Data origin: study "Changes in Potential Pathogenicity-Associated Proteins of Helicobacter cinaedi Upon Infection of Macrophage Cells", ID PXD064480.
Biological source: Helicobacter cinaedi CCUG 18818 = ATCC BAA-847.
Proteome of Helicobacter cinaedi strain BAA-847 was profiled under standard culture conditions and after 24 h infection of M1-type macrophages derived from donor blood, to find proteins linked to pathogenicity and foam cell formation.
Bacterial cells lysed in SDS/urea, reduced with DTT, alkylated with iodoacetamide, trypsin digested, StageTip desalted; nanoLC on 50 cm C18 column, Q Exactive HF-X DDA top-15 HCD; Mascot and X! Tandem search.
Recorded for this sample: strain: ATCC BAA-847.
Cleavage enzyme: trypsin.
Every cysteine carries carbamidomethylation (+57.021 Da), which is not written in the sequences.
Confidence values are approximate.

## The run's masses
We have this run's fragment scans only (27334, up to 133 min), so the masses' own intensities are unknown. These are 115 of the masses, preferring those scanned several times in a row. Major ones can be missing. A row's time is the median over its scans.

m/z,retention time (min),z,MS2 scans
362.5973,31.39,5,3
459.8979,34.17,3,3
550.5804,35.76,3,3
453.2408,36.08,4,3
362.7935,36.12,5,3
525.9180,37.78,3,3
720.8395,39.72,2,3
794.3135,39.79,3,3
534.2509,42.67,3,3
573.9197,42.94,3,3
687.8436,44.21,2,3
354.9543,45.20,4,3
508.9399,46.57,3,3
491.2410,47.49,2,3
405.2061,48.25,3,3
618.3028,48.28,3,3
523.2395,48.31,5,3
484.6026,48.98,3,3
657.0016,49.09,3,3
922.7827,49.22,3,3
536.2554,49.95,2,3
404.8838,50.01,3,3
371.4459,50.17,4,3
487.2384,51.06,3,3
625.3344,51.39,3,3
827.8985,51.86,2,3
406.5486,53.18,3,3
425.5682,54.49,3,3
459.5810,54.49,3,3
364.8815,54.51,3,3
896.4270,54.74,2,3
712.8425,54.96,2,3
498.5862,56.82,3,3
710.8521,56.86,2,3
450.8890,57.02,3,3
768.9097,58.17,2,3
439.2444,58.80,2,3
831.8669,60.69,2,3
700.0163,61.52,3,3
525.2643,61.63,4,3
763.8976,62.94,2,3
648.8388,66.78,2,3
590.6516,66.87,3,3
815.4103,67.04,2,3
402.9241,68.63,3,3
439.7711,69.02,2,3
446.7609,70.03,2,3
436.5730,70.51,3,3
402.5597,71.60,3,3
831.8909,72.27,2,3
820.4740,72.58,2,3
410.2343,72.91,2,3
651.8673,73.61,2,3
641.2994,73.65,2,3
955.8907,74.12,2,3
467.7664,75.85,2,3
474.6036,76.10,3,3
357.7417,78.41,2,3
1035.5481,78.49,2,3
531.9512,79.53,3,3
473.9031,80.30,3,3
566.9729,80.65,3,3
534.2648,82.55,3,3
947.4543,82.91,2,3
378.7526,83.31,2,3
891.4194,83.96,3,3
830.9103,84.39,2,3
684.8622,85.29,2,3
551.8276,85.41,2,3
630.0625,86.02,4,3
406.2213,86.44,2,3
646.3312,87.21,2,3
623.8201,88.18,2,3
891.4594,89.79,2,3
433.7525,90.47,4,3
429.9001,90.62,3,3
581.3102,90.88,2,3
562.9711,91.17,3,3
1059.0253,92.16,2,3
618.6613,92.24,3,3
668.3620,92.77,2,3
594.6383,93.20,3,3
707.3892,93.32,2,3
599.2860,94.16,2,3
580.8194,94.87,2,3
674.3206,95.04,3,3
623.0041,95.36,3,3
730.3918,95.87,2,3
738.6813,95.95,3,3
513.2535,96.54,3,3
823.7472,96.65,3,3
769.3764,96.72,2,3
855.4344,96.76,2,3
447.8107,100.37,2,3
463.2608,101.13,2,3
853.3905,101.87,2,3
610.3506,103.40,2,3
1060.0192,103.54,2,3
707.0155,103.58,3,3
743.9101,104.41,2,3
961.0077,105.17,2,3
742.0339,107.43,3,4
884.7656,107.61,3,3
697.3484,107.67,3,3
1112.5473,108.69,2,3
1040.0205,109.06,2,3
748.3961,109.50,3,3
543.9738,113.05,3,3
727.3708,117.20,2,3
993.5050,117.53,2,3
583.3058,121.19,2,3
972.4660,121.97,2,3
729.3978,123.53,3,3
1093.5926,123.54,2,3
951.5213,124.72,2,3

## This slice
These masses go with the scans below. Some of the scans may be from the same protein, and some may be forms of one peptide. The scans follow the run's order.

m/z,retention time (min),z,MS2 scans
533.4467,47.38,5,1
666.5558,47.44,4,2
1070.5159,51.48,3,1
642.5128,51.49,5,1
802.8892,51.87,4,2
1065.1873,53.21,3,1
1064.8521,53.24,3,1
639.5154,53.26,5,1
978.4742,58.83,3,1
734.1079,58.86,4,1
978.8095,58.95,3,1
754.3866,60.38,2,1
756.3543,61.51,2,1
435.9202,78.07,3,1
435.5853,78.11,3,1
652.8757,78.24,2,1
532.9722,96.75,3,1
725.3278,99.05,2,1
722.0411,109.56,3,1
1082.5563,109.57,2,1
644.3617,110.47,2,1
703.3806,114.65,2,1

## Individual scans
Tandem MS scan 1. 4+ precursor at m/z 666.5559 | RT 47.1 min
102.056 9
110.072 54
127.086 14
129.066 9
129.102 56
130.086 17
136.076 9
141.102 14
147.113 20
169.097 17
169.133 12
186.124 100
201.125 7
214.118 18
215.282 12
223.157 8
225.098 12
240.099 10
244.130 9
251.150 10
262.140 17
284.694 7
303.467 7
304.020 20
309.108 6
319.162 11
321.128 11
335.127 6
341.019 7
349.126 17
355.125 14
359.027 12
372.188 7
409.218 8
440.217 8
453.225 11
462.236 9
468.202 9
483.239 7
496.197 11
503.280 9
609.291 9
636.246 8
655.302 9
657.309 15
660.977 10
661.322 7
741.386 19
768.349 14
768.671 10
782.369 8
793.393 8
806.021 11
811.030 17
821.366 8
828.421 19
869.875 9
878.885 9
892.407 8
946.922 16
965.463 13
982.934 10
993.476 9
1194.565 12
Best hit: NVEQDLAHNTDTETEHSHTLQDK via the M+1 peak - probable, 85%; or anything else - unlikely, 15%
Source protein: Phosphatidate cytidylyltransferase (cdsA, A0AAI8MPL8)
Annotation: 102.056 immonium E | 110.072 immonium H | 129.102 y1-H2O | 130.086 y1-NH3 | 147.113 y1 | 186.124 a2 | 214.118 b2 | 244.130 y2-H2O | 262.140 y2 | 372.188 y3-H2O | 483.239 y8 2+ | 503.280 y4 | 655.302 y17 3+ | 741.386 y6 | 821.366 y14 2+ | 828.421 y7 | 869.875 y15-NH3 2+ | 946.922 y16 2+ | 965.463 y8

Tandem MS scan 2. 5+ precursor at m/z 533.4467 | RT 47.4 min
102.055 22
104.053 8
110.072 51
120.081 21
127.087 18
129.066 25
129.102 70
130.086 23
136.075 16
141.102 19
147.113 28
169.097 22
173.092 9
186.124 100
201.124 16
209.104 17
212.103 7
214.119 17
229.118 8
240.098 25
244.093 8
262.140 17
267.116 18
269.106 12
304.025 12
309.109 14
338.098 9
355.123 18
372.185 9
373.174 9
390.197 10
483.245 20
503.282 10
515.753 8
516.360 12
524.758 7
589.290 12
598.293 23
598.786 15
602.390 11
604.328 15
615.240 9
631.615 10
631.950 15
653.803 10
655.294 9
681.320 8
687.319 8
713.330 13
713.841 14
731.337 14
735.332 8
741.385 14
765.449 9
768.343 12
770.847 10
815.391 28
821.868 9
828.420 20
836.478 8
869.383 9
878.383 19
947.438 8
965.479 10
Best hit: NVEQDLAHNTDTETEHSHTLQDK via the M+1 peak - confident, 99%
Source protein: Phosphatidate cytidylyltransferase (cdsA, A0AAI8MPL8)
Annotation: 102.055 immonium E | 110.072 immonium H | 129.102 y1-H2O | 130.086 y1-NH3 | 147.113 y1 | 186.124 a2 | 201.124 internal VE-CO | 209.104 internal AH | 214.119 b2 | 229.118 internal VE | 244.093 internal QD | 262.140 y2 | 372.185 y3-H2O | 373.174 y3-NH3 | 390.197 y3 | 483.245 y8 2+ | 503.282 y4 | 598.293 y10 2+ | 604.328 y5 | 631.615 y16 3+ | 631.950 y16 3+ iso1 | 653.803 y11-H2O 2+ | 655.294 y17 3+ | 681.320 b6-H2O | 713.330 y12 2+ | 731.337 y19 3+ | 741.385 y6 | 770.847 y13 2+ | 828.420 y7 | 869.383 y15-H2O 2+ | 878.383 y15 2+ | 965.479 y8

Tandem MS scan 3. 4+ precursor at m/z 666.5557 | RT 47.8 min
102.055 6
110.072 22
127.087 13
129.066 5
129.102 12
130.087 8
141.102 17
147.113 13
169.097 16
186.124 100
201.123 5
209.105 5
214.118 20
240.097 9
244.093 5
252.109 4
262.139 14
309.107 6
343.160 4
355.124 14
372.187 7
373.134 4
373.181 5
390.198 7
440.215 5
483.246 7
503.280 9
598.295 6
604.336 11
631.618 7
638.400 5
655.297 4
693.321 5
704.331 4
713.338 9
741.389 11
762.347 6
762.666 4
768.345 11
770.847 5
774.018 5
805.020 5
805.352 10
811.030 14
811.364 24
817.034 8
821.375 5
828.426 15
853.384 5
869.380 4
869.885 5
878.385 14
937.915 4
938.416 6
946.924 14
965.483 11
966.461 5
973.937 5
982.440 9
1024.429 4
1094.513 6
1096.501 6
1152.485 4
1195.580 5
Best hit: NVEQDLAHNTDTETEHSHTLQDK via the M+1 peak - confident, 99%
Source protein: Phosphatidate cytidylyltransferase (cdsA, A0AAI8MPL8)
Annotation: 102.055 immonium E | 110.072 immonium H | 129.102 y1-H2O | 130.087 y1-NH3 | 147.113 y1 | 186.124 a2 | 209.105 internal AH | 214.118 b2 | 244.093 internal QD | 252.109 internal HN | 262.139 y2 | 343.160 b3 | 355.124 internal EQD-H2O | 372.187 y3-H2O | 373.134 internal EQD | 390.198 y3 | 483.246 y8 2+ | 503.280 y4 | 598.295 y10 2+ | 604.336 y5 | 631.618 y16 3+ | 655.297 y17 3+ | 704.331 y12-H2O 2+ | 713.338 y12 2+ | 741.389 y6 | 762.347 y13-NH3 2+ | 770.847 y13 2+ | 774.018 y20 3+ | 817.034 y21 3+ | 821.375 y14 2+ | 828.426 y7 | 869.380 y15-H2O 2+ | 869.885 y15-NH3 2+ | 878.385 y15 2+ | 937.915 y16-H2O 2+ | 938.416 y16-NH3 2+ | 946.924 y16 2+ | 965.483 y8 | 973.937 y17-NH3 2+ | 982.440 y17 2+ | 1094.513 y9 | 1096.501 y19 2+ | 1195.580 y10

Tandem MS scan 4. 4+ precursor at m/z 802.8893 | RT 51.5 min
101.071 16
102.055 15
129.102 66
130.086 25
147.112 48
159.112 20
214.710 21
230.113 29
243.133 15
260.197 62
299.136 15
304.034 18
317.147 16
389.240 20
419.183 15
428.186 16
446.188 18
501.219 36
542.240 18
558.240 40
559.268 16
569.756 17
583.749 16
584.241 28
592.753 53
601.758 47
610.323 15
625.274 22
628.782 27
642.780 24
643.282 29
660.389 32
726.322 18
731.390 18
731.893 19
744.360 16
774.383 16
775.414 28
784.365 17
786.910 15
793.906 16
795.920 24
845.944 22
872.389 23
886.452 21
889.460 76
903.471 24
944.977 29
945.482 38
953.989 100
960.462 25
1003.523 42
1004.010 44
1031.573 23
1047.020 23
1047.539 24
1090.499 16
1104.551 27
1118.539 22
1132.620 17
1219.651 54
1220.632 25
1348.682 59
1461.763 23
Best hit: M[Oxidation]KEHTTQENSVESTQIESTKQDSALEIK via the M+1 peak - confident, 99%
Source protein: Phosphatidate cytidylyltransferase (cdsA, A0AAI8MPL8)
Annotation: 101.071 immonium Q | 102.055 immonium E | 129.102 y1-H2O | 130.086 y1-NH3 | 147.112 y1 | 230.113 internal TQ | 243.133 internal IE | 260.197 y2 | 317.147 internal STQ | 389.240 y3 | 428.186 b7-NH3 2+ | 446.188 internal ESTQ | 501.219 b8 2+ | 542.240 b4 | 558.240 b9 2+ | 592.753 b10-H2O 2+ | 601.758 b10 2+ | 610.323 y11 2+ | 625.274 b5-H2O | 642.780 b11-NH3 2+ | 643.282 b5 | 660.389 y6 | 726.322 b19 3+ | 731.390 y13 2+ | 731.893 y13 2+ iso1 | 775.414 y7 | 786.910 y14-NH3 2+ | 845.944 y15 2+ | 872.389 b7 | 886.452 y8-NH3 | 889.460 y16 2+ | 903.471 y8 | 944.977 y17-H2O 2+ | 945.482 y17-NH3 2+ | 953.989 y17 2+ | 1003.523 y18 2+ | 1031.573 y9 | 1047.020 y19 2+ | 1132.620 y10 | 1219.651 y11 | 1348.682 y12 | 1461.763 y13

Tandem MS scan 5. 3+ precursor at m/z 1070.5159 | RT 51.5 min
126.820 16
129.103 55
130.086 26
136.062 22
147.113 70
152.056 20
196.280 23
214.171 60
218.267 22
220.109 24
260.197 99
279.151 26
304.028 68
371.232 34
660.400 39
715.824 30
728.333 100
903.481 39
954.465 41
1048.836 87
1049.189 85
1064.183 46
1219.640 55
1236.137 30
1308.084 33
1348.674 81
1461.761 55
Best hit: M[Oxidation]KEHTTQENSVESTQIESTKQDSALEIK via the M+2 peak - likely, 80%; or anything else - unlikely, 20%
Source protein: Phosphatidate cytidylyltransferase (cdsA, A0AAI8MPL8), if the peptide is right
Annotation: 129.103 y1-H2O | 130.086 y1-NH3 | 147.113 y1 | 260.197 y2 | 371.232 y3-H2O | 660.400 y6 | 715.824 b12 2+ | 903.481 y8 | 1064.183 precursor-NH3 3+ | 1219.640 y11 | 1348.674 y12 | 1461.761 y13

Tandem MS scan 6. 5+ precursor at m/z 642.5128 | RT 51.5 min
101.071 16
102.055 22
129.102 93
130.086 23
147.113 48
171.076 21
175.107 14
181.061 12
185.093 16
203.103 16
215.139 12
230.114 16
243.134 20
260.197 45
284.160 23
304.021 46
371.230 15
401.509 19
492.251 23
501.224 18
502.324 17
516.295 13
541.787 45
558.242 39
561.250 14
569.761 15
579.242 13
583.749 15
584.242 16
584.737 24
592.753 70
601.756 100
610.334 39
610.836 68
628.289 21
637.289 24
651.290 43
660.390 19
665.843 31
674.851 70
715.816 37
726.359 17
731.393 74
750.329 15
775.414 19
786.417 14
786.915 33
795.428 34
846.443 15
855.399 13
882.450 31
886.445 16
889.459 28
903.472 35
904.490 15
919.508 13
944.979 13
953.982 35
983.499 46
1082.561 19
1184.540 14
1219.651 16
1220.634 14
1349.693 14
Best hit: M[Oxidation]KEHTTQENSVESTQIESTKQDSALEIK via the M+1 peak - confident, 99%
Source protein: Phosphatidate cytidylyltransferase (cdsA, A0AAI8MPL8)
Annotation: 101.071 immonium Q | 102.055 immonium E | 129.102 y1-H2O | 130.086 y1-NH3 | 147.113 y1 | 175.107 internal TT-CO | 185.093 internal TT-H2O | 203.103 internal TT | 215.139 internal IE-CO | 230.114 internal TQ | 243.134 internal IE | 260.197 y2 | 371.230 y3-H2O | 401.509 b10 3+ | 501.224 b8 2+ | 502.324 y4 | 516.295 y9 2+ | 558.242 b9 2+ | 592.753 b10-H2O 2+ | 601.756 b10 2+ | 610.334 y11 2+ | 610.836 y11 2+ iso1 | 651.290 b11 2+ | 660.390 y6 | 665.843 y12-H2O 2+ | 674.851 y12 2+ | 715.816 b12 2+ | 731.393 y13 2+ | 750.329 b13-H2O 2+ | 775.414 y7 | 786.417 y14-H2O 2+ | 786.915 y14-NH3 2+ | 795.428 y14 2+ | 886.445 y8-NH3 | 889.459 y16 2+ | 903.472 y8 | 944.979 y17-H2O 2+ | 953.982 y17 2+ | 1219.651 y11

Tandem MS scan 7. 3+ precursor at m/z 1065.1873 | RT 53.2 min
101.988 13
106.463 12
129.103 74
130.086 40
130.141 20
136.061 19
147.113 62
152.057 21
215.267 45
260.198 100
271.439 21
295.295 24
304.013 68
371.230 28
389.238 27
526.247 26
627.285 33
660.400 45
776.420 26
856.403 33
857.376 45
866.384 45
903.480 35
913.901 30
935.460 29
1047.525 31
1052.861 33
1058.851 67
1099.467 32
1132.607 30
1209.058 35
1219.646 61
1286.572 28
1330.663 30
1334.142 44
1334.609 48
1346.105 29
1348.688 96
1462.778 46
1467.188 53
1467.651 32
Best hit: MKEHTTQEN[Deamidated]SVESTQIESTKQDSALEIK via the M+1 peak - possible, 40%; or MKEHTTQENSVESTQ[Deamidated]IESTKQDSALEIK via the M+1 peak - unlikely, 20%; or MKEHTTQENSVESTQIESTKQDSALEIK via the M+2 peak - unlikely, 15%; or MKEHTTQ[Deamidated]ENSVESTQIESTKQDSALEIK via the M+1 peak - unlikely, 15%
Deamidation and a 13C precursor both add about 1 Da.
Source protein: Phosphatidate cytidylyltransferase (cdsA, A0AAI8MPL8)
Annotation (first sequence): 129.103 y1-H2O | 130.086 y1-NH3 | 147.113 y1 | 260.198 y2 | 371.230 y3-H2O | 389.238 y3 | 526.247 b4 | 627.285 b5 | 660.400 y6 | 856.403 b7 | 857.376 b15-H2O 2+ | 866.384 b15 2+ | 903.480 y8 | 913.901 b16-H2O 2+ | 1058.851 precursor-H2O 3+ | 1132.607 y10 | 1219.646 y11 | 1286.572 b11 | 1330.663 y12-H2O | 1334.142 y24 2+ | 1346.105 b24 2+ | 1348.688 y12 | 1467.188 b26 2+

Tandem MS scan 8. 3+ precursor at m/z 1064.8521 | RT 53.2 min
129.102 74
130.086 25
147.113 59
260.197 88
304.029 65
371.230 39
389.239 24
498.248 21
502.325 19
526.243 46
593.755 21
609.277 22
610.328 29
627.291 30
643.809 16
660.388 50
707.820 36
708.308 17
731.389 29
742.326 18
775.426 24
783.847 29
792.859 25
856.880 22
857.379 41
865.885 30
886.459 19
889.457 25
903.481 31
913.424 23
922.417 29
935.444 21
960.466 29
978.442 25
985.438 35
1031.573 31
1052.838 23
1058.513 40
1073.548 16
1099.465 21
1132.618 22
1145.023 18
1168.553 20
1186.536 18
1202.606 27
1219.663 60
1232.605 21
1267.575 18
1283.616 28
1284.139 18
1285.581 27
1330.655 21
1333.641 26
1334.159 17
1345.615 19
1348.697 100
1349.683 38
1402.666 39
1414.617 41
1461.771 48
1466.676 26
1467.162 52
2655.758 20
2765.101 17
Best hit: MKEHTTQENSVESTQIESTKQDSALEIK via the M+1 peak - confident, 99%
Source protein: Phosphatidate cytidylyltransferase (cdsA, A0AAI8MPL8)
Annotation: 129.102 y1-H2O | 130.086 y1-NH3 | 147.113 y1 | 260.197 y2 | 371.230 y3-H2O | 389.239 y3 | 498.248 a4 | 502.325 y4 | 526.243 b4 | 593.755 b10 2+ | 609.277 b5-H2O | 610.328 y11 2+ | 627.291 b5 | 660.388 y6 | 707.820 b12 2+ | 731.389 y13 2+ | 742.326 b13-H2O 2+ | 775.426 y7 | 792.859 b14-H2O 2+ | 856.880 b15-H2O 2+ | 857.379 b15-NH3 2+ | 865.885 b15 2+ | 886.459 y8-NH3 | 889.457 y16 2+ | 903.481 y8 | 913.424 b16-H2O 2+ | 922.417 b16 2+ | 978.442 b17-NH3 2+ | 985.438 b8 | 1031.573 y9 | 1058.513 precursor-H2O 3+ | 1099.465 b9 | 1132.618 y10 | 1145.023 b20 2+ | 1168.553 y21 2+ | 1186.536 b10 | 1202.606 y11-NH3 | 1219.663 y11 | 1232.605 y22 2+ | 1267.575 b11-H2O | 1285.581 b11 | 1333.641 y24 2+ | 1345.615 b24 2+ | 1348.697 y12 | 1414.617 b12 | 1461.771 y13 | 1466.676 b26 2+

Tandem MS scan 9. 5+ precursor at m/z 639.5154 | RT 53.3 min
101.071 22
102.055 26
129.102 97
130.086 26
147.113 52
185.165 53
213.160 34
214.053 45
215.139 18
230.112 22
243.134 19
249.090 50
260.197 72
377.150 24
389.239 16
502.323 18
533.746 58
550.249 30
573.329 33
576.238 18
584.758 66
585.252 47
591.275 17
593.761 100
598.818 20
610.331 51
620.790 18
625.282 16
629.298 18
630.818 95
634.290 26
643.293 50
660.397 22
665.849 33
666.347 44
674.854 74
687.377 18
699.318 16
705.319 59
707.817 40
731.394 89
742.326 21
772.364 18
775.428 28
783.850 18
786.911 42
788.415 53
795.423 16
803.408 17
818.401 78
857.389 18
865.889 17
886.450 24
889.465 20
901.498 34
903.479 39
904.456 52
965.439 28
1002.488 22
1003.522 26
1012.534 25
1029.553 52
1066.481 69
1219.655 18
Best hit: MKEHTTQENSVESTQIESTKQDSALEIK via the M+2 peak - confident, 99%
Source protein: Phosphatidate cytidylyltransferase (cdsA, A0AAI8MPL8)
Annotation: 101.071 immonium Q | 102.055 immonium E | 129.102 y1-H2O | 130.086 y1-NH3 | 147.113 y1 | 215.139 internal IE-CO | 230.112 internal TQ | 243.134 internal IE | 260.197 y2 | 389.239 y3 | 502.323 y4 | 550.249 b9 2+ | 584.758 b10-H2O 2+ | 585.252 b10-NH3 2+ | 593.761 b10 2+ | 610.331 y11 2+ | 634.290 b11-H2O 2+ | 643.293 b11 2+ | 660.397 y6 | 665.849 y12-H2O 2+ | 666.347 y12-H2O 2+ iso1 | 674.854 y12 2+ | 707.817 b12 2+ | 731.394 y13 2+ | 742.326 b13-H2O 2+ | 775.428 y7 | 786.911 y14-NH3 2+ | 795.423 y14 2+ | 865.889 b15 2+ | 886.450 y8-NH3 | 889.465 y16 2+ | 903.479 y8 | 1003.522 y18 2+ | 1219.655 y11

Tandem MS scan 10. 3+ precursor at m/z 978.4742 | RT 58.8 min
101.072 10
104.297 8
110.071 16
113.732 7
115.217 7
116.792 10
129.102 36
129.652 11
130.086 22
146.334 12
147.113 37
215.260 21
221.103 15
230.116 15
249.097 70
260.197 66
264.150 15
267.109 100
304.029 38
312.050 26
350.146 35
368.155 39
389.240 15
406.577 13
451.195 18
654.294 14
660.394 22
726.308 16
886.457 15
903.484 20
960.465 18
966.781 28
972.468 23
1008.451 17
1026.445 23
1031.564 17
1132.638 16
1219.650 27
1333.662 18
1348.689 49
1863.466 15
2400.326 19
Best hit: EHTTQENSVESTQIESTKQDSALEIK via the M+1 peak - confident, 99%
Source protein: Phosphatidate cytidylyltransferase (cdsA, A0AAI8MPL8)
Annotation: 101.072 immonium Q | 110.071 immonium H | 129.102 y1-H2O | 130.086 y1-NH3 | 147.113 y1 | 230.116 internal TQ | 249.097 b2-H2O | 260.197 y2 | 267.109 b2 | 350.146 b3-H2O | 368.155 b3 | 389.240 y3 | 451.195 b4-H2O | 660.394 y6 | 726.308 b6 | 886.457 y8-NH3 | 903.484 y8 | 972.468 precursor-NH3 3+ | 1008.451 b9-H2O | 1026.445 b9 | 1031.564 y9 | 1132.638 y10 | 1219.650 y11 | 1333.662 y24 2+ | 1348.689 y12

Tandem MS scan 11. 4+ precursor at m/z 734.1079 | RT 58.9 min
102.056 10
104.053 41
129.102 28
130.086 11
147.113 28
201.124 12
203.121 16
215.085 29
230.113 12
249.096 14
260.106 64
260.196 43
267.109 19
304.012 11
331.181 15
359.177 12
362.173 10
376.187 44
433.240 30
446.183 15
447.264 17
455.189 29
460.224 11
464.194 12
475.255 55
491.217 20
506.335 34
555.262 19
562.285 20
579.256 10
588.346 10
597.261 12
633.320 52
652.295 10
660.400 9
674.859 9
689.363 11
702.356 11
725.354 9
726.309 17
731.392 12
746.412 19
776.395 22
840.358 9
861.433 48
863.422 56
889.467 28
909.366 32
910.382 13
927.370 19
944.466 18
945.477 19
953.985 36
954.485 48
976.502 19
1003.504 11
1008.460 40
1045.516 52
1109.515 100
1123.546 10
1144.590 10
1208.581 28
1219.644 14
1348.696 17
Best hit: EHTTQENSVESTQIESTKQDSALEIK via the M+1 peak - confident, 99%
Source protein: Phosphatidate cytidylyltransferase (cdsA, A0AAI8MPL8)
Annotation: 102.056 a1 | 129.102 y1-H2O | 130.086 y1-NH3 | 147.113 y1 | 249.096 b2-H2O | 260.196 y2 | 267.109 b2 | 455.189 b8-H2O 2+ | 464.194 b8 2+ | 579.256 b5-H2O | 597.261 b5 | 660.400 y6 | 674.859 y12 2+ | 726.309 b6 | 731.392 y13 2+ | 840.358 b7 | 889.467 y16 2+ | 909.366 b8-H2O | 927.370 b8 | 945.477 y17-NH3 2+ | 953.985 y17 2+ | 954.485 y17 2+ iso1 | 1003.504 y18 2+ | 1219.644 y11 | 1348.696 y12

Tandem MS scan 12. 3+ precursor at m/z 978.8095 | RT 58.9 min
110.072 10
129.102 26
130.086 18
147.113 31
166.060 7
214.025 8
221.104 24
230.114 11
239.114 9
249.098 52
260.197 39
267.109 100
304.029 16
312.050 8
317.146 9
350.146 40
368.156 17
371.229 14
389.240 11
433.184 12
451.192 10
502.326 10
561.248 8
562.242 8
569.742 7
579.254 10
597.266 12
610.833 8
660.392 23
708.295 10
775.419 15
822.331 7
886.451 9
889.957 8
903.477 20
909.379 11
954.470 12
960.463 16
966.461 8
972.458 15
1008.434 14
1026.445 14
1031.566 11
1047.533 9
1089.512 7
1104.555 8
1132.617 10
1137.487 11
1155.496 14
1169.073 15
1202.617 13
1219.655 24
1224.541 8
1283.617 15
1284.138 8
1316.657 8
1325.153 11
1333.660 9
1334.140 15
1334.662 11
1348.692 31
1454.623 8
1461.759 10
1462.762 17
Best hit: EHTTQENSVESTQ[Deamidated]IESTKQDSALEIK via the M+1 peak - probable, 85%; or anything else - unlikely, 15%
Source protein: Phosphatidate cytidylyltransferase (cdsA, A0AAI8MPL8)
Annotation: 110.072 immonium H | 129.102 y1-H2O | 130.086 y1-NH3 | 147.113 y1 | 230.114 internal TQ | 239.114 a2 | 249.098 b2-H2O | 260.197 y2 | 267.109 b2 | 350.146 b3-H2O | 368.156 b3 | 371.229 y3-H2O | 389.240 y3 | 451.192 b4-H2O | 502.326 y4 | 569.742 b10-NH3 2+ | 579.254 b5-H2O | 597.266 b5 | 660.392 y6 | 708.295 b6-H2O | 775.419 y7 | 822.331 b7-H2O | 886.451 y8-NH3 | 889.957 y16 2+ | 903.477 y8 | 909.379 b8-H2O | 954.470 y17 2+ | 972.458 precursor-H2O 3+ | 1008.434 b9-H2O | 1026.445 b9 | 1031.566 y9 | 1047.533 y19 2+ | 1104.555 y20 2+ | 1132.617 y10 | 1137.487 b20 2+ | 1155.496 b10 | 1169.073 y21 2+ | 1202.617 y11-NH3 | 1219.655 y11 | 1283.617 y23 2+ | 1325.153 y24-H2O 2+ | 1334.140 y24 2+ | 1348.692 y12 | 1454.623 b13-H2O | 1461.759 y13 | 1462.762 y13 iso1

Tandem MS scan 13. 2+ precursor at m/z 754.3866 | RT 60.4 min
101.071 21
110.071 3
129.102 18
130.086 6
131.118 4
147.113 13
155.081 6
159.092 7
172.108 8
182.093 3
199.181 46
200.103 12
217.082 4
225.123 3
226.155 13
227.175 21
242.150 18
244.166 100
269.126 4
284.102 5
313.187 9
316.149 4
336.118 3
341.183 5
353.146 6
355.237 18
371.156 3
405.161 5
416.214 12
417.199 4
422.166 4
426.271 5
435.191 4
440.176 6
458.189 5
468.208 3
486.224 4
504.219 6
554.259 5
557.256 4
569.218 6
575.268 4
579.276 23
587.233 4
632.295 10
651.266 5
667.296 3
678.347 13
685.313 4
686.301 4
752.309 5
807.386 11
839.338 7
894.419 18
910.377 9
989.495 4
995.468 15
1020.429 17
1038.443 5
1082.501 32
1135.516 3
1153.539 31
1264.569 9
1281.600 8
Best hit: ILQASTSEVYGDPK - confident, 99%
Source protein: UDP-glucuronate decarboxylase (uXS, A0AAI8QGB2)
Annotation: 101.071 immonium Q | 129.102 y1-H2O | 130.086 y1-NH3 | 147.113 y1 | 172.108 internal QA-CO | 199.181 a2 | 200.103 internal QA | 217.082 internal SE | 226.155 y2-H2O | 227.175 b2 | 242.150 internal LQ | 244.166 y2 | 313.187 internal LQA | 316.149 internal SEV | 336.118 internal YGD | 341.183 y3-H2O | 355.237 b3 | 405.161 internal STSE | 416.214 y4 | 417.199 internal TSEV | 426.271 b4 | 435.191 internal VYGD | 579.276 y5 | 632.295 y12-H2O 2+ | 678.347 y6 | 807.386 y7 | 894.419 y8 | 995.468 y9 | 1082.501 y10 | 1135.516 y11-H2O | 1153.539 y11 | 1264.569 y12-NH3 | 1281.600 y12

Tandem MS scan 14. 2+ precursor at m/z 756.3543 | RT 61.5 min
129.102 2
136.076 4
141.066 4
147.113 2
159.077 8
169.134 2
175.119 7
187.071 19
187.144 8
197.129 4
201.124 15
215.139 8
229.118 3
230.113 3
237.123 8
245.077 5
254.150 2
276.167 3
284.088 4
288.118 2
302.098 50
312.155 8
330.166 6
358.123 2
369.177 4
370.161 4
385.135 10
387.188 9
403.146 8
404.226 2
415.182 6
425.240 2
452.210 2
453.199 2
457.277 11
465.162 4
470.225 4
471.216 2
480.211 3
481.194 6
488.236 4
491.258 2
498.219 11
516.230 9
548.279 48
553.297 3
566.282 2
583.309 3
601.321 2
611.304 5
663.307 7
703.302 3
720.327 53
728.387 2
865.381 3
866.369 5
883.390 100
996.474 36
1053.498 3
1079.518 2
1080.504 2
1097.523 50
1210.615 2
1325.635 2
Best hit: GEDITIYGDGSQTR - confident, 99%
Source protein: UDP-glucuronate decarboxylase (uXS, A0AAI8QGB2)
Annotation: 136.076 immonium Y | 159.077 a2 | 175.119 y1 | 187.071 b2 | 187.144 internal IT-CO | 197.129 internal IT-H2O | 201.124 internal DI-CO | 215.139 internal IT | 229.118 internal DI | 230.113 internal QT | 245.077 internal ED | 276.167 y2 | 284.088 b3-H2O | 302.098 b3 | 312.155 internal DIT-H2O | 330.166 internal DIT | 387.188 a4 | 404.226 y3 | 415.182 b4 | 488.236 a5 | 491.258 y4 | 498.219 b5-H2O | 516.230 b5 | 548.279 y5 | 611.304 b6-H2O | 663.307 y6 | 703.302 y7-NH3 | 720.327 y7 | 865.381 y8-H2O | 866.369 y8-NH3 | 883.390 y8 | 996.474 y9 | 1079.518 y10-H2O | 1080.504 y10-NH3 | 1097.523 y10 | 1210.615 y11 | 1325.635 y12

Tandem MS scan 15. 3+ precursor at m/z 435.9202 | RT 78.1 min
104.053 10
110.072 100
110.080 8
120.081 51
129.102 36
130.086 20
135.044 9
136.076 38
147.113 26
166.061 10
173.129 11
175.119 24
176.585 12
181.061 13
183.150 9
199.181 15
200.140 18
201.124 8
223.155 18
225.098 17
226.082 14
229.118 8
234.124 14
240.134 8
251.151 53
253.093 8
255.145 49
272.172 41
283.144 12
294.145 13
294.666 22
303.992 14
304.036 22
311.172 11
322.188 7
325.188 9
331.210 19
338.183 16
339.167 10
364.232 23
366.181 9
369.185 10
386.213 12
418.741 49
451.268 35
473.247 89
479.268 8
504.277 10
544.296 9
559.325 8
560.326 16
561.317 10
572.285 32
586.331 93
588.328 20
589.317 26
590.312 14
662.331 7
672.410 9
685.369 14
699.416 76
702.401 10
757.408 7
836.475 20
Best hit: QNILHLLSNPR via the M+1 peak - confident, 99%
Source protein: UDP-glucuronate decarboxylase (uXS, A0AAI8QGB2)
Annotation: 110.072 immonium H | 173.129 internal LS-CO | 175.119 y1 | 201.124 internal LS | 223.155 internal LH-CO | 225.098 b2-H2O | 226.082 b2-NH3 | 251.151 internal LH | 255.145 y2-NH3 | 272.172 y2 | 294.666 b5-H2O 2+ | 338.183 b3-H2O | 339.167 b3-NH3 | 364.232 internal ILH | 369.185 y3-NH3 | 386.213 y3 | 418.741 y7 2+ | 451.268 b4-H2O | 473.247 y4 | 586.331 y5 | 588.328 b5-H2O | 699.416 y6 | 702.401 b6-NH3 | 836.475 y7

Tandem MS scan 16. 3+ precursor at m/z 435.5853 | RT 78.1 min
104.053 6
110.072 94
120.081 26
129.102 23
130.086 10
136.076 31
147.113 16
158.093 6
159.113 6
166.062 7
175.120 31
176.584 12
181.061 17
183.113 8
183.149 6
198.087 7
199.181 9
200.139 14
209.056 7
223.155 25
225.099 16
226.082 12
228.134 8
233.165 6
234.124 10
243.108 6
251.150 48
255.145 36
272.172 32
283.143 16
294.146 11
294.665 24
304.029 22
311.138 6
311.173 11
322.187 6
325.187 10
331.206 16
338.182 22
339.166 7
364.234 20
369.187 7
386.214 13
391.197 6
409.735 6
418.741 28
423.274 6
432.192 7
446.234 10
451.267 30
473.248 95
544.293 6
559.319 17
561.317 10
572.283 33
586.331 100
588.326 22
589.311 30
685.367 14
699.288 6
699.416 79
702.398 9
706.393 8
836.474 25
Best hit: QNILHLLSNPR - confident, 99%
Source protein: UDP-glucuronate decarboxylase (uXS, A0AAI8QGB2)
Annotation: 110.072 immonium H | 158.093 y1-NH3 | 175.120 y1 | 200.139 internal NI-CO | 223.155 internal LH-CO | 225.099 b2-H2O | 226.082 b2-NH3 | 228.134 internal NI | 243.108 b2 | 251.150 internal LH | 255.145 y2-NH3 | 272.172 y2 | 294.665 b5-H2O 2+ | 338.182 b3-H2O | 339.166 b3-NH3 | 364.234 internal ILH | 369.187 y3-NH3 | 386.214 y3 | 409.735 y7-H2O 2+ | 418.741 y7 2+ | 451.267 b4-H2O | 473.248 y4 | 586.331 y5 | 588.326 b5-H2O | 589.311 b5-NH3 | 699.416 y6 | 702.398 b6-NH3 | 836.474 y7

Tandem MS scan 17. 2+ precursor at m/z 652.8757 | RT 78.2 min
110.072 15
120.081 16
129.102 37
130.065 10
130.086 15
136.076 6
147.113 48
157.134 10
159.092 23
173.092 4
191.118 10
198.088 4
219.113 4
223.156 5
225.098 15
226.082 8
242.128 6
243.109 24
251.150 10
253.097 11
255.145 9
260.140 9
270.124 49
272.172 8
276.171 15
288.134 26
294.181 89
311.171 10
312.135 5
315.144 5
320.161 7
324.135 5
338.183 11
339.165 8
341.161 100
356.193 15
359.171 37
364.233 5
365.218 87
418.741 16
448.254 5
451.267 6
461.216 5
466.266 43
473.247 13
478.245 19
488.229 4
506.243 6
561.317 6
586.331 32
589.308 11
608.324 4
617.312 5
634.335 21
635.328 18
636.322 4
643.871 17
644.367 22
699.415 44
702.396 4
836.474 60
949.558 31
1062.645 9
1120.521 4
The same neutral mass as scan 16, at another charge and at about the same time. Recurring here: that scan's b2, y2, y4, y5, y6, y7 and y7 2+.
Best hit: QNILHLLSNPR - confident, 99%
Source protein: UDP-glucuronate decarboxylase (uXS, A0AAI8QGB2)
Annotation: 110.072 immonium H | 225.098 b2-H2O | 226.082 b2-NH3 | 243.109 b2 | 255.145 y2-NH3 | 272.172 y2 | 338.183 b3-H2O | 339.165 b3-NH3 | 356.193 b3 | 364.233 internal ILH | 418.741 y7 2+ | 451.267 b4-H2O | 473.247 y4 | 586.331 y5 | 589.308 b5-NH3 | 643.871 precursor-H2O 2+ | 644.367 precursor-NH3 2+ | 699.415 y6 | 702.396 b6-NH3 | 836.474 y7 | 949.558 y8 | 1062.645 y9

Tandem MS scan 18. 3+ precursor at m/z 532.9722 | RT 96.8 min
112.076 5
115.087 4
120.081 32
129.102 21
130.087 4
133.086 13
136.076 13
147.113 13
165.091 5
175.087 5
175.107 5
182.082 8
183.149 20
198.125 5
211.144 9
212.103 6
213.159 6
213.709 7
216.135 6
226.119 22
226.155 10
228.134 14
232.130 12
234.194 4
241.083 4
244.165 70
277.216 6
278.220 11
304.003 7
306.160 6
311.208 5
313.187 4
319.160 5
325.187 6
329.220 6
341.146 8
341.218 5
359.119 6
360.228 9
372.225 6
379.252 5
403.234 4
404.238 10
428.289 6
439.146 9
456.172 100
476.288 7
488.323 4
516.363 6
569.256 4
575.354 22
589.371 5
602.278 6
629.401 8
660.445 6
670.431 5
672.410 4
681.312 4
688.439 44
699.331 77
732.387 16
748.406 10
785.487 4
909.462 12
Best hit: SKLVFLPLPQDDPK - confident, 99%
Source protein: UDP-glucuronate decarboxylase (uXS, A0AAI8QGB2)
Annotation: 120.081 immonium F | 129.102 y1-H2O | 130.087 y1-NH3 | 147.113 y1 | 183.149 internal LP-CO | 198.125 b2-H2O | 211.144 internal LP | 213.159 internal LV | 216.135 b2 | 226.119 internal PQ | 226.155 y2-H2O | 244.165 y2 | 311.208 b3-H2O | 329.220 b3 | 341.146 internal PQD | 359.119 internal QDD | 360.228 internal LVF | 428.289 b4 | 456.172 internal PQDD | 488.323 internal KLVF | 575.354 b5 | 602.278 y5 | 660.445 a6 | 670.431 b6-H2O | 681.312 y6-H2O | 688.439 b6 | 699.331 y6 | 785.487 b7 | 909.462 y8

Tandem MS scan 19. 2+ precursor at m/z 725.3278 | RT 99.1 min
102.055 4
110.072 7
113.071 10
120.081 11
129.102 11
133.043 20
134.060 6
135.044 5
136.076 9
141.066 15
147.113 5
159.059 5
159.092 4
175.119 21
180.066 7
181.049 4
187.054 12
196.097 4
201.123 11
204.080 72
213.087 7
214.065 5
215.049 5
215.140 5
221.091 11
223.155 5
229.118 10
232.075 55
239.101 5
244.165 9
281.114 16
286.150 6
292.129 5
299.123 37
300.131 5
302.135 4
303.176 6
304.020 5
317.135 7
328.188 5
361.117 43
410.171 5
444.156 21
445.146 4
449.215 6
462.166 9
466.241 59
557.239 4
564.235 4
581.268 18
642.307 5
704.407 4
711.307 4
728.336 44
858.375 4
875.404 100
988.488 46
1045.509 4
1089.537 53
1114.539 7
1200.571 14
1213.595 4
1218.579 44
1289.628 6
Best hit: CAETLFFDYQR - confident, 99%
Source protein: UDP-glucuronate decarboxylase (uXS, A0AAI8QGB2)
Annotation: 102.055 immonium E | 120.081 immonium F | 133.043 a1 | 136.076 immonium Y | 175.119 y1 | 204.080 a2 | 214.065 b2-H2O | 215.140 internal TL | 232.075 b2 | 286.150 y2-NH3 | 292.129 internal YQ | 302.135 internal AET | 303.176 y2 | 361.117 b3 | 410.171 internal FFD | 444.156 b4-H2O | 449.215 y3-NH3 | 462.166 b4 | 466.241 y3 | 557.239 b5-H2O | 581.268 y4 | 711.307 y5-NH3 | 728.336 y5 | 858.375 y6-NH3 | 875.404 y6 | 988.488 y7 | 1089.537 y8 | 1200.571 y9-H2O | 1218.579 y9

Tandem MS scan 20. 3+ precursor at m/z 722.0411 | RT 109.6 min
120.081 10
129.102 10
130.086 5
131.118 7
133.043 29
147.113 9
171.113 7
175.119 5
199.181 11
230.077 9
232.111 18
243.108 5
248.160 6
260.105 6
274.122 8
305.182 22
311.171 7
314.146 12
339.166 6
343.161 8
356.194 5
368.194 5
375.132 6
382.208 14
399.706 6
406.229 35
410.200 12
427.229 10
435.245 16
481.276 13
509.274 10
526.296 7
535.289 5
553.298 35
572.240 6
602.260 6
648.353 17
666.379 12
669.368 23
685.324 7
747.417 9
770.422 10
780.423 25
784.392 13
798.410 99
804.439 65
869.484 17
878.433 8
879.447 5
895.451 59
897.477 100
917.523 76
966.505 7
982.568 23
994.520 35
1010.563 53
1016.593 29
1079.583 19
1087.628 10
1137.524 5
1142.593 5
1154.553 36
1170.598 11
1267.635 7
Best hit: LLNRGDEVLCVDNLFTGTK - confident, 99%
Source protein: UDP-glucuronate decarboxylase (uXS, A0AAI8QGB2)
Annotation: 120.081 immonium F | 129.102 y1-H2O | 130.086 y1-NH3 | 133.043 immonium C(cam) | 147.113 y1 | 199.181 a2 | 230.077 internal DN | 232.111 internal CV-CO | 248.160 y2 | 260.105 internal CV | 274.122 internal LC | 305.182 y3 | 343.161 internal DNL | 375.132 internal CVD | 399.706 b7 2+ | 406.229 y4 | 535.289 y5-H2O | 553.298 y5 | 666.379 y6 | 669.368 b6 | 780.423 y7 | 798.410 b7 | 869.484 a8 | 878.433 y8-NH3 | 895.451 y8 | 897.477 b8 | 982.568 a9 | 994.520 y9 | 1010.563 b9 | 1137.524 y10-NH3 | 1142.593 a10 | 1154.553 y10 | 1170.598 b10 | 1267.635 y11
Probably mixed in: LGANAVLGVSMAIAR, charge 2, m/z 721.91; its peaks: 171.113 b2 | 175.119 y1 | 356.194 b4 | 427.229 b5 | 526.296 b6 | 648.353 y6 | 747.417 y7 | 804.439 y8 | 917.523 y9 | 1016.593 y10 | 1087.628 y11

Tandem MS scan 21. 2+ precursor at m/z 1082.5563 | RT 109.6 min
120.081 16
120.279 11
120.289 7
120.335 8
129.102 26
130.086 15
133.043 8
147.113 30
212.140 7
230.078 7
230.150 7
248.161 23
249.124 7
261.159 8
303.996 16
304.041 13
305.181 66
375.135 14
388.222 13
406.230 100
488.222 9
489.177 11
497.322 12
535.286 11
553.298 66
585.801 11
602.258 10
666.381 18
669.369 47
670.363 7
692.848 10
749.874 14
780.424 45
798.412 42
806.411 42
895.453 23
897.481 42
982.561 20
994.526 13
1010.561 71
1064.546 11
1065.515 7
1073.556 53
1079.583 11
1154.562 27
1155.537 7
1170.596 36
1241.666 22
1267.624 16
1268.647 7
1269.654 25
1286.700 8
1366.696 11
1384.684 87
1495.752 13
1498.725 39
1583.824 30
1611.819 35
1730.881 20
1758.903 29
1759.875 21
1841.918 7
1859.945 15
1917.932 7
The same neutral mass as scan 20, in a different charge state and at about the same time. Shared peaks include scan 20's y4, y5, y6, y7, y8, y9, y10 and y11.
Best hit: LLNRGDEVLCVDNLFTGTK - confident, 99%
Source protein: UDP-glucuronate decarboxylase (uXS, A0AAI8QGB2)
Annotation: 120.081 immonium F | 129.102 y1-H2O | 130.086 y1-NH3 | 133.043 immonium C(cam) | 147.113 y1 | 230.078 internal DN | 230.150 y2-H2O | 248.161 y2 | 249.124 internal FT | 261.159 internal LF | 305.181 y3 | 375.135 internal CVD | 388.222 y4-H2O | 406.230 y4 | 489.177 internal CVDN | 497.322 b4 | 535.286 y5-H2O | 553.298 y5 | 585.801 b10 2+ | 666.381 y6 | 669.369 b6 | 692.848 b12 2+ | 749.874 b13 2+ | 780.424 y7 | 798.412 b7 | 806.411 b14 2+ | 895.453 y8 | 897.481 b8 | 994.526 y9 | 1010.561 b9 | 1073.556 precursor-H2O 2+ | 1154.562 y10 | 1170.596 b10 | 1241.666 a11 | 1267.624 y11 | 1269.654 b11 | 1366.696 y12 | 1384.684 b12 | 1495.752 y13 | 1498.725 b13 | 1583.824 a14 | 1611.819 b14 | 1730.881 a15 | 1758.903 b15 | 1841.918 b16-H2O | 1859.945 b16

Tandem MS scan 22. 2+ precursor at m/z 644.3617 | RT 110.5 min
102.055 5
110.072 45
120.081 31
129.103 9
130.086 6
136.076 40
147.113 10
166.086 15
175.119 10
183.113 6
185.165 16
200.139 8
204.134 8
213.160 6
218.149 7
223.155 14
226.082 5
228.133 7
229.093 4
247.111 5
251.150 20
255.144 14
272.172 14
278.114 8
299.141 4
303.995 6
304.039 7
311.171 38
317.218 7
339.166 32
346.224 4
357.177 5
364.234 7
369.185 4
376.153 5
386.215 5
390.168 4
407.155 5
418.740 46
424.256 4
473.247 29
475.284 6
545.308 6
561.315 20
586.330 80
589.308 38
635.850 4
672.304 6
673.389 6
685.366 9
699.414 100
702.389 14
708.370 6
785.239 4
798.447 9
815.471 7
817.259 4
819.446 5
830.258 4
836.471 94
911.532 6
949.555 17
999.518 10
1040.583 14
Relative to scan 16, this peptide measures about 17.03 Da lighter. The peaks in common include scan 16's y1, y2, y3, y4, y5, y6, y7 and y7 2+. Shifted by that mass: scan 16's b2 to 226.082.
Best hit: [Gln->pyro-Glu]-QNILHLLSNPR - confident, 99%
Source protein: UDP-glucuronate decarboxylase (uXS, A0AAI8QGB2)
Annotation: 110.072 immonium H | 175.119 y1 | 200.139 internal NI-CO | 223.155 internal LH-CO | 226.082 b2 | 228.133 internal NI | 251.150 internal LH | 255.144 y2-NH3 | 272.172 y2 | 311.171 a3 | 339.166 b3 | 364.234 internal ILH | 369.185 y3-NH3 | 386.215 y3 | 418.740 y7 2+ | 473.247 y4 | 475.284 y8 2+ | 561.315 a5 | 586.330 y5 | 589.308 b5 | 635.850 precursor-NH3 2+ | 685.366 b6-NH3 | 699.414 y6 | 702.389 b6 | 798.447 b7-NH3 | 815.471 b7 | 819.446 y7-NH3 | 836.471 y7 | 949.555 y8 | 999.518 b9-NH3

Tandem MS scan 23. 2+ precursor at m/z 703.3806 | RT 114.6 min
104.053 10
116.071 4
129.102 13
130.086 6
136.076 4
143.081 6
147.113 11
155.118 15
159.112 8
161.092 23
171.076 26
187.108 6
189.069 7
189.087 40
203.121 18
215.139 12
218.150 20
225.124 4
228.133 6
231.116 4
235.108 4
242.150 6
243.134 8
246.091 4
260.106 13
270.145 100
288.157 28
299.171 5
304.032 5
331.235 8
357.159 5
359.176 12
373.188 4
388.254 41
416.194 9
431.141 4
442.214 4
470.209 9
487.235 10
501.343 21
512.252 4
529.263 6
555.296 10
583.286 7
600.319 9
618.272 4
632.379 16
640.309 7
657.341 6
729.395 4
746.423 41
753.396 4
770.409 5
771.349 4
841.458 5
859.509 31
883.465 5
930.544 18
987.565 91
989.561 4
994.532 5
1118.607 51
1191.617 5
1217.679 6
Best hit: TSVMGAINMLGLAK - confident, 99%
Source protein: UDP-glucuronate decarboxylase (uXS, A0AAI8QGB2)
Annotation: 104.053 immonium M | 129.102 y1-H2O | 130.086 y1-NH3 | 147.113 y1 | 159.112 internal SV-CO | 161.092 a2 | 171.076 b2-H2O | 187.108 internal SV | 189.069 internal MG | 189.087 b2 | 203.121 internal VM-CO | 218.150 y2 | 228.133 internal IN | 231.116 internal VM | 242.150 internal GAI | 246.091 internal NM | 260.106 internal MGA | 270.145 b3-H2O | 288.157 b3 | 299.171 internal AIN | 331.235 y3 | 359.176 internal INM | 373.188 internal MGAI | 388.254 y4 | 416.194 internal NMLG | 501.343 y5 | 632.379 y6 | 729.395 y7-NH3 | 746.423 y7 | 859.509 y8 | 930.544 y9 | 987.565 y10 | 1118.607 y11 | 1217.679 y12

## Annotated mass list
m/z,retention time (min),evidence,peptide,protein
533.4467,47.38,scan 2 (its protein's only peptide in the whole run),NVEQDLAHNTDTETEHSHTLQDK via the M+1 peak,cdsA (rests on one peptide)
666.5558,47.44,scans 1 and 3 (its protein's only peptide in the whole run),NVEQDLAHNTDTETEHSHTLQDK via the M+1 peak,cdsA (rests on one peptide)
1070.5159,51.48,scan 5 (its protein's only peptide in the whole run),M[Oxidation]KEHTTQENSVESTQIESTKQDSALEIK via the M+2 peak (uncertain),"cdsA, if the peptide is right (rests on one peptide)"
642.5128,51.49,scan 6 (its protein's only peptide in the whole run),M[Oxidation]KEHTTQENSVESTQIESTKQDSALEIK via the M+1 peak,cdsA (rests on one peptide)
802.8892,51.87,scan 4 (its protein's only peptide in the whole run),M[Oxidation]KEHTTQENSVESTQIESTKQDSALEIK via the M+1 peak,cdsA (rests on one peptide)
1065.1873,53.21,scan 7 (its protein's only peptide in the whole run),MKEHTTQEN[Deamidated]SVESTQIESTKQDSALEIK via the M+1 peak (uncertain),cdsA (rests on one peptide)
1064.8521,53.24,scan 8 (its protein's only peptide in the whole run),MKEHTTQENSVESTQIESTKQDSALEIK via the M+1 peak,cdsA (rests on one peptide)
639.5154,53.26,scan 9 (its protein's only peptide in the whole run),MKEHTTQENSVESTQIESTKQDSALEIK via the M+2 peak,cdsA (rests on one peptide)
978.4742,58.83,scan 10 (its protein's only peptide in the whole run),EHTTQENSVESTQIESTKQDSALEIK via the M+1 peak,cdsA (rests on one peptide)
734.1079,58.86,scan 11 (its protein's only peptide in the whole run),EHTTQENSVESTQIESTKQDSALEIK via the M+1 peak,cdsA (rests on one peptide)
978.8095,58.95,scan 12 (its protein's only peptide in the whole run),EHTTQENSVESTQ[Deamidated]IESTKQDSALEIK via the M+1 peak,cdsA (rests on one peptide)
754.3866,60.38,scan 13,ILQASTSEVYGDPK,uXS
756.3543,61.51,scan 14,GEDITIYGDGSQTR,uXS
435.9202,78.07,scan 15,QNILHLLSNPR via the M+1 peak,uXS
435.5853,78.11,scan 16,QNILHLLSNPR,uXS
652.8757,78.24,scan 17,QNILHLLSNPR,uXS
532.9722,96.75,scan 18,SKLVFLPLPQDDPK,uXS
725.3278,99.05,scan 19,CAETLFFDYQR,uXS
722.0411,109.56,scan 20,LLNRGDEVLCVDNLFTGTK,uXS
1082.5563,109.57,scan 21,LLNRGDEVLCVDNLFTGTK,uXS
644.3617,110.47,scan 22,[Gln->pyro-Glu]-QNILHLLSNPR,uXS
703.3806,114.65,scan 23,TSVMGAINMLGLAK,uXS

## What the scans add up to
- Scans 1, 2, 3, 4, 6, 7, 8, 9, 10, 11 and 12: 3 peptides of Phosphatidate cytidylyltransferase (cdsA, A0AAI8MPL8). These scans cover residues 1-28 and 44-66 of its 332 residues. Scan 5 may belong here too.
- Scans 13, 14, 15, 16, 17, 18, 19, 20, 21, 22 and 23: 7 peptides of UDP-glucuronate decarboxylase (uXS, A0AAI8QGB2). These scans cover residues 23-52, 93-106, 112-125, 152-162, 199-212 and 263-276 of its 313 residues.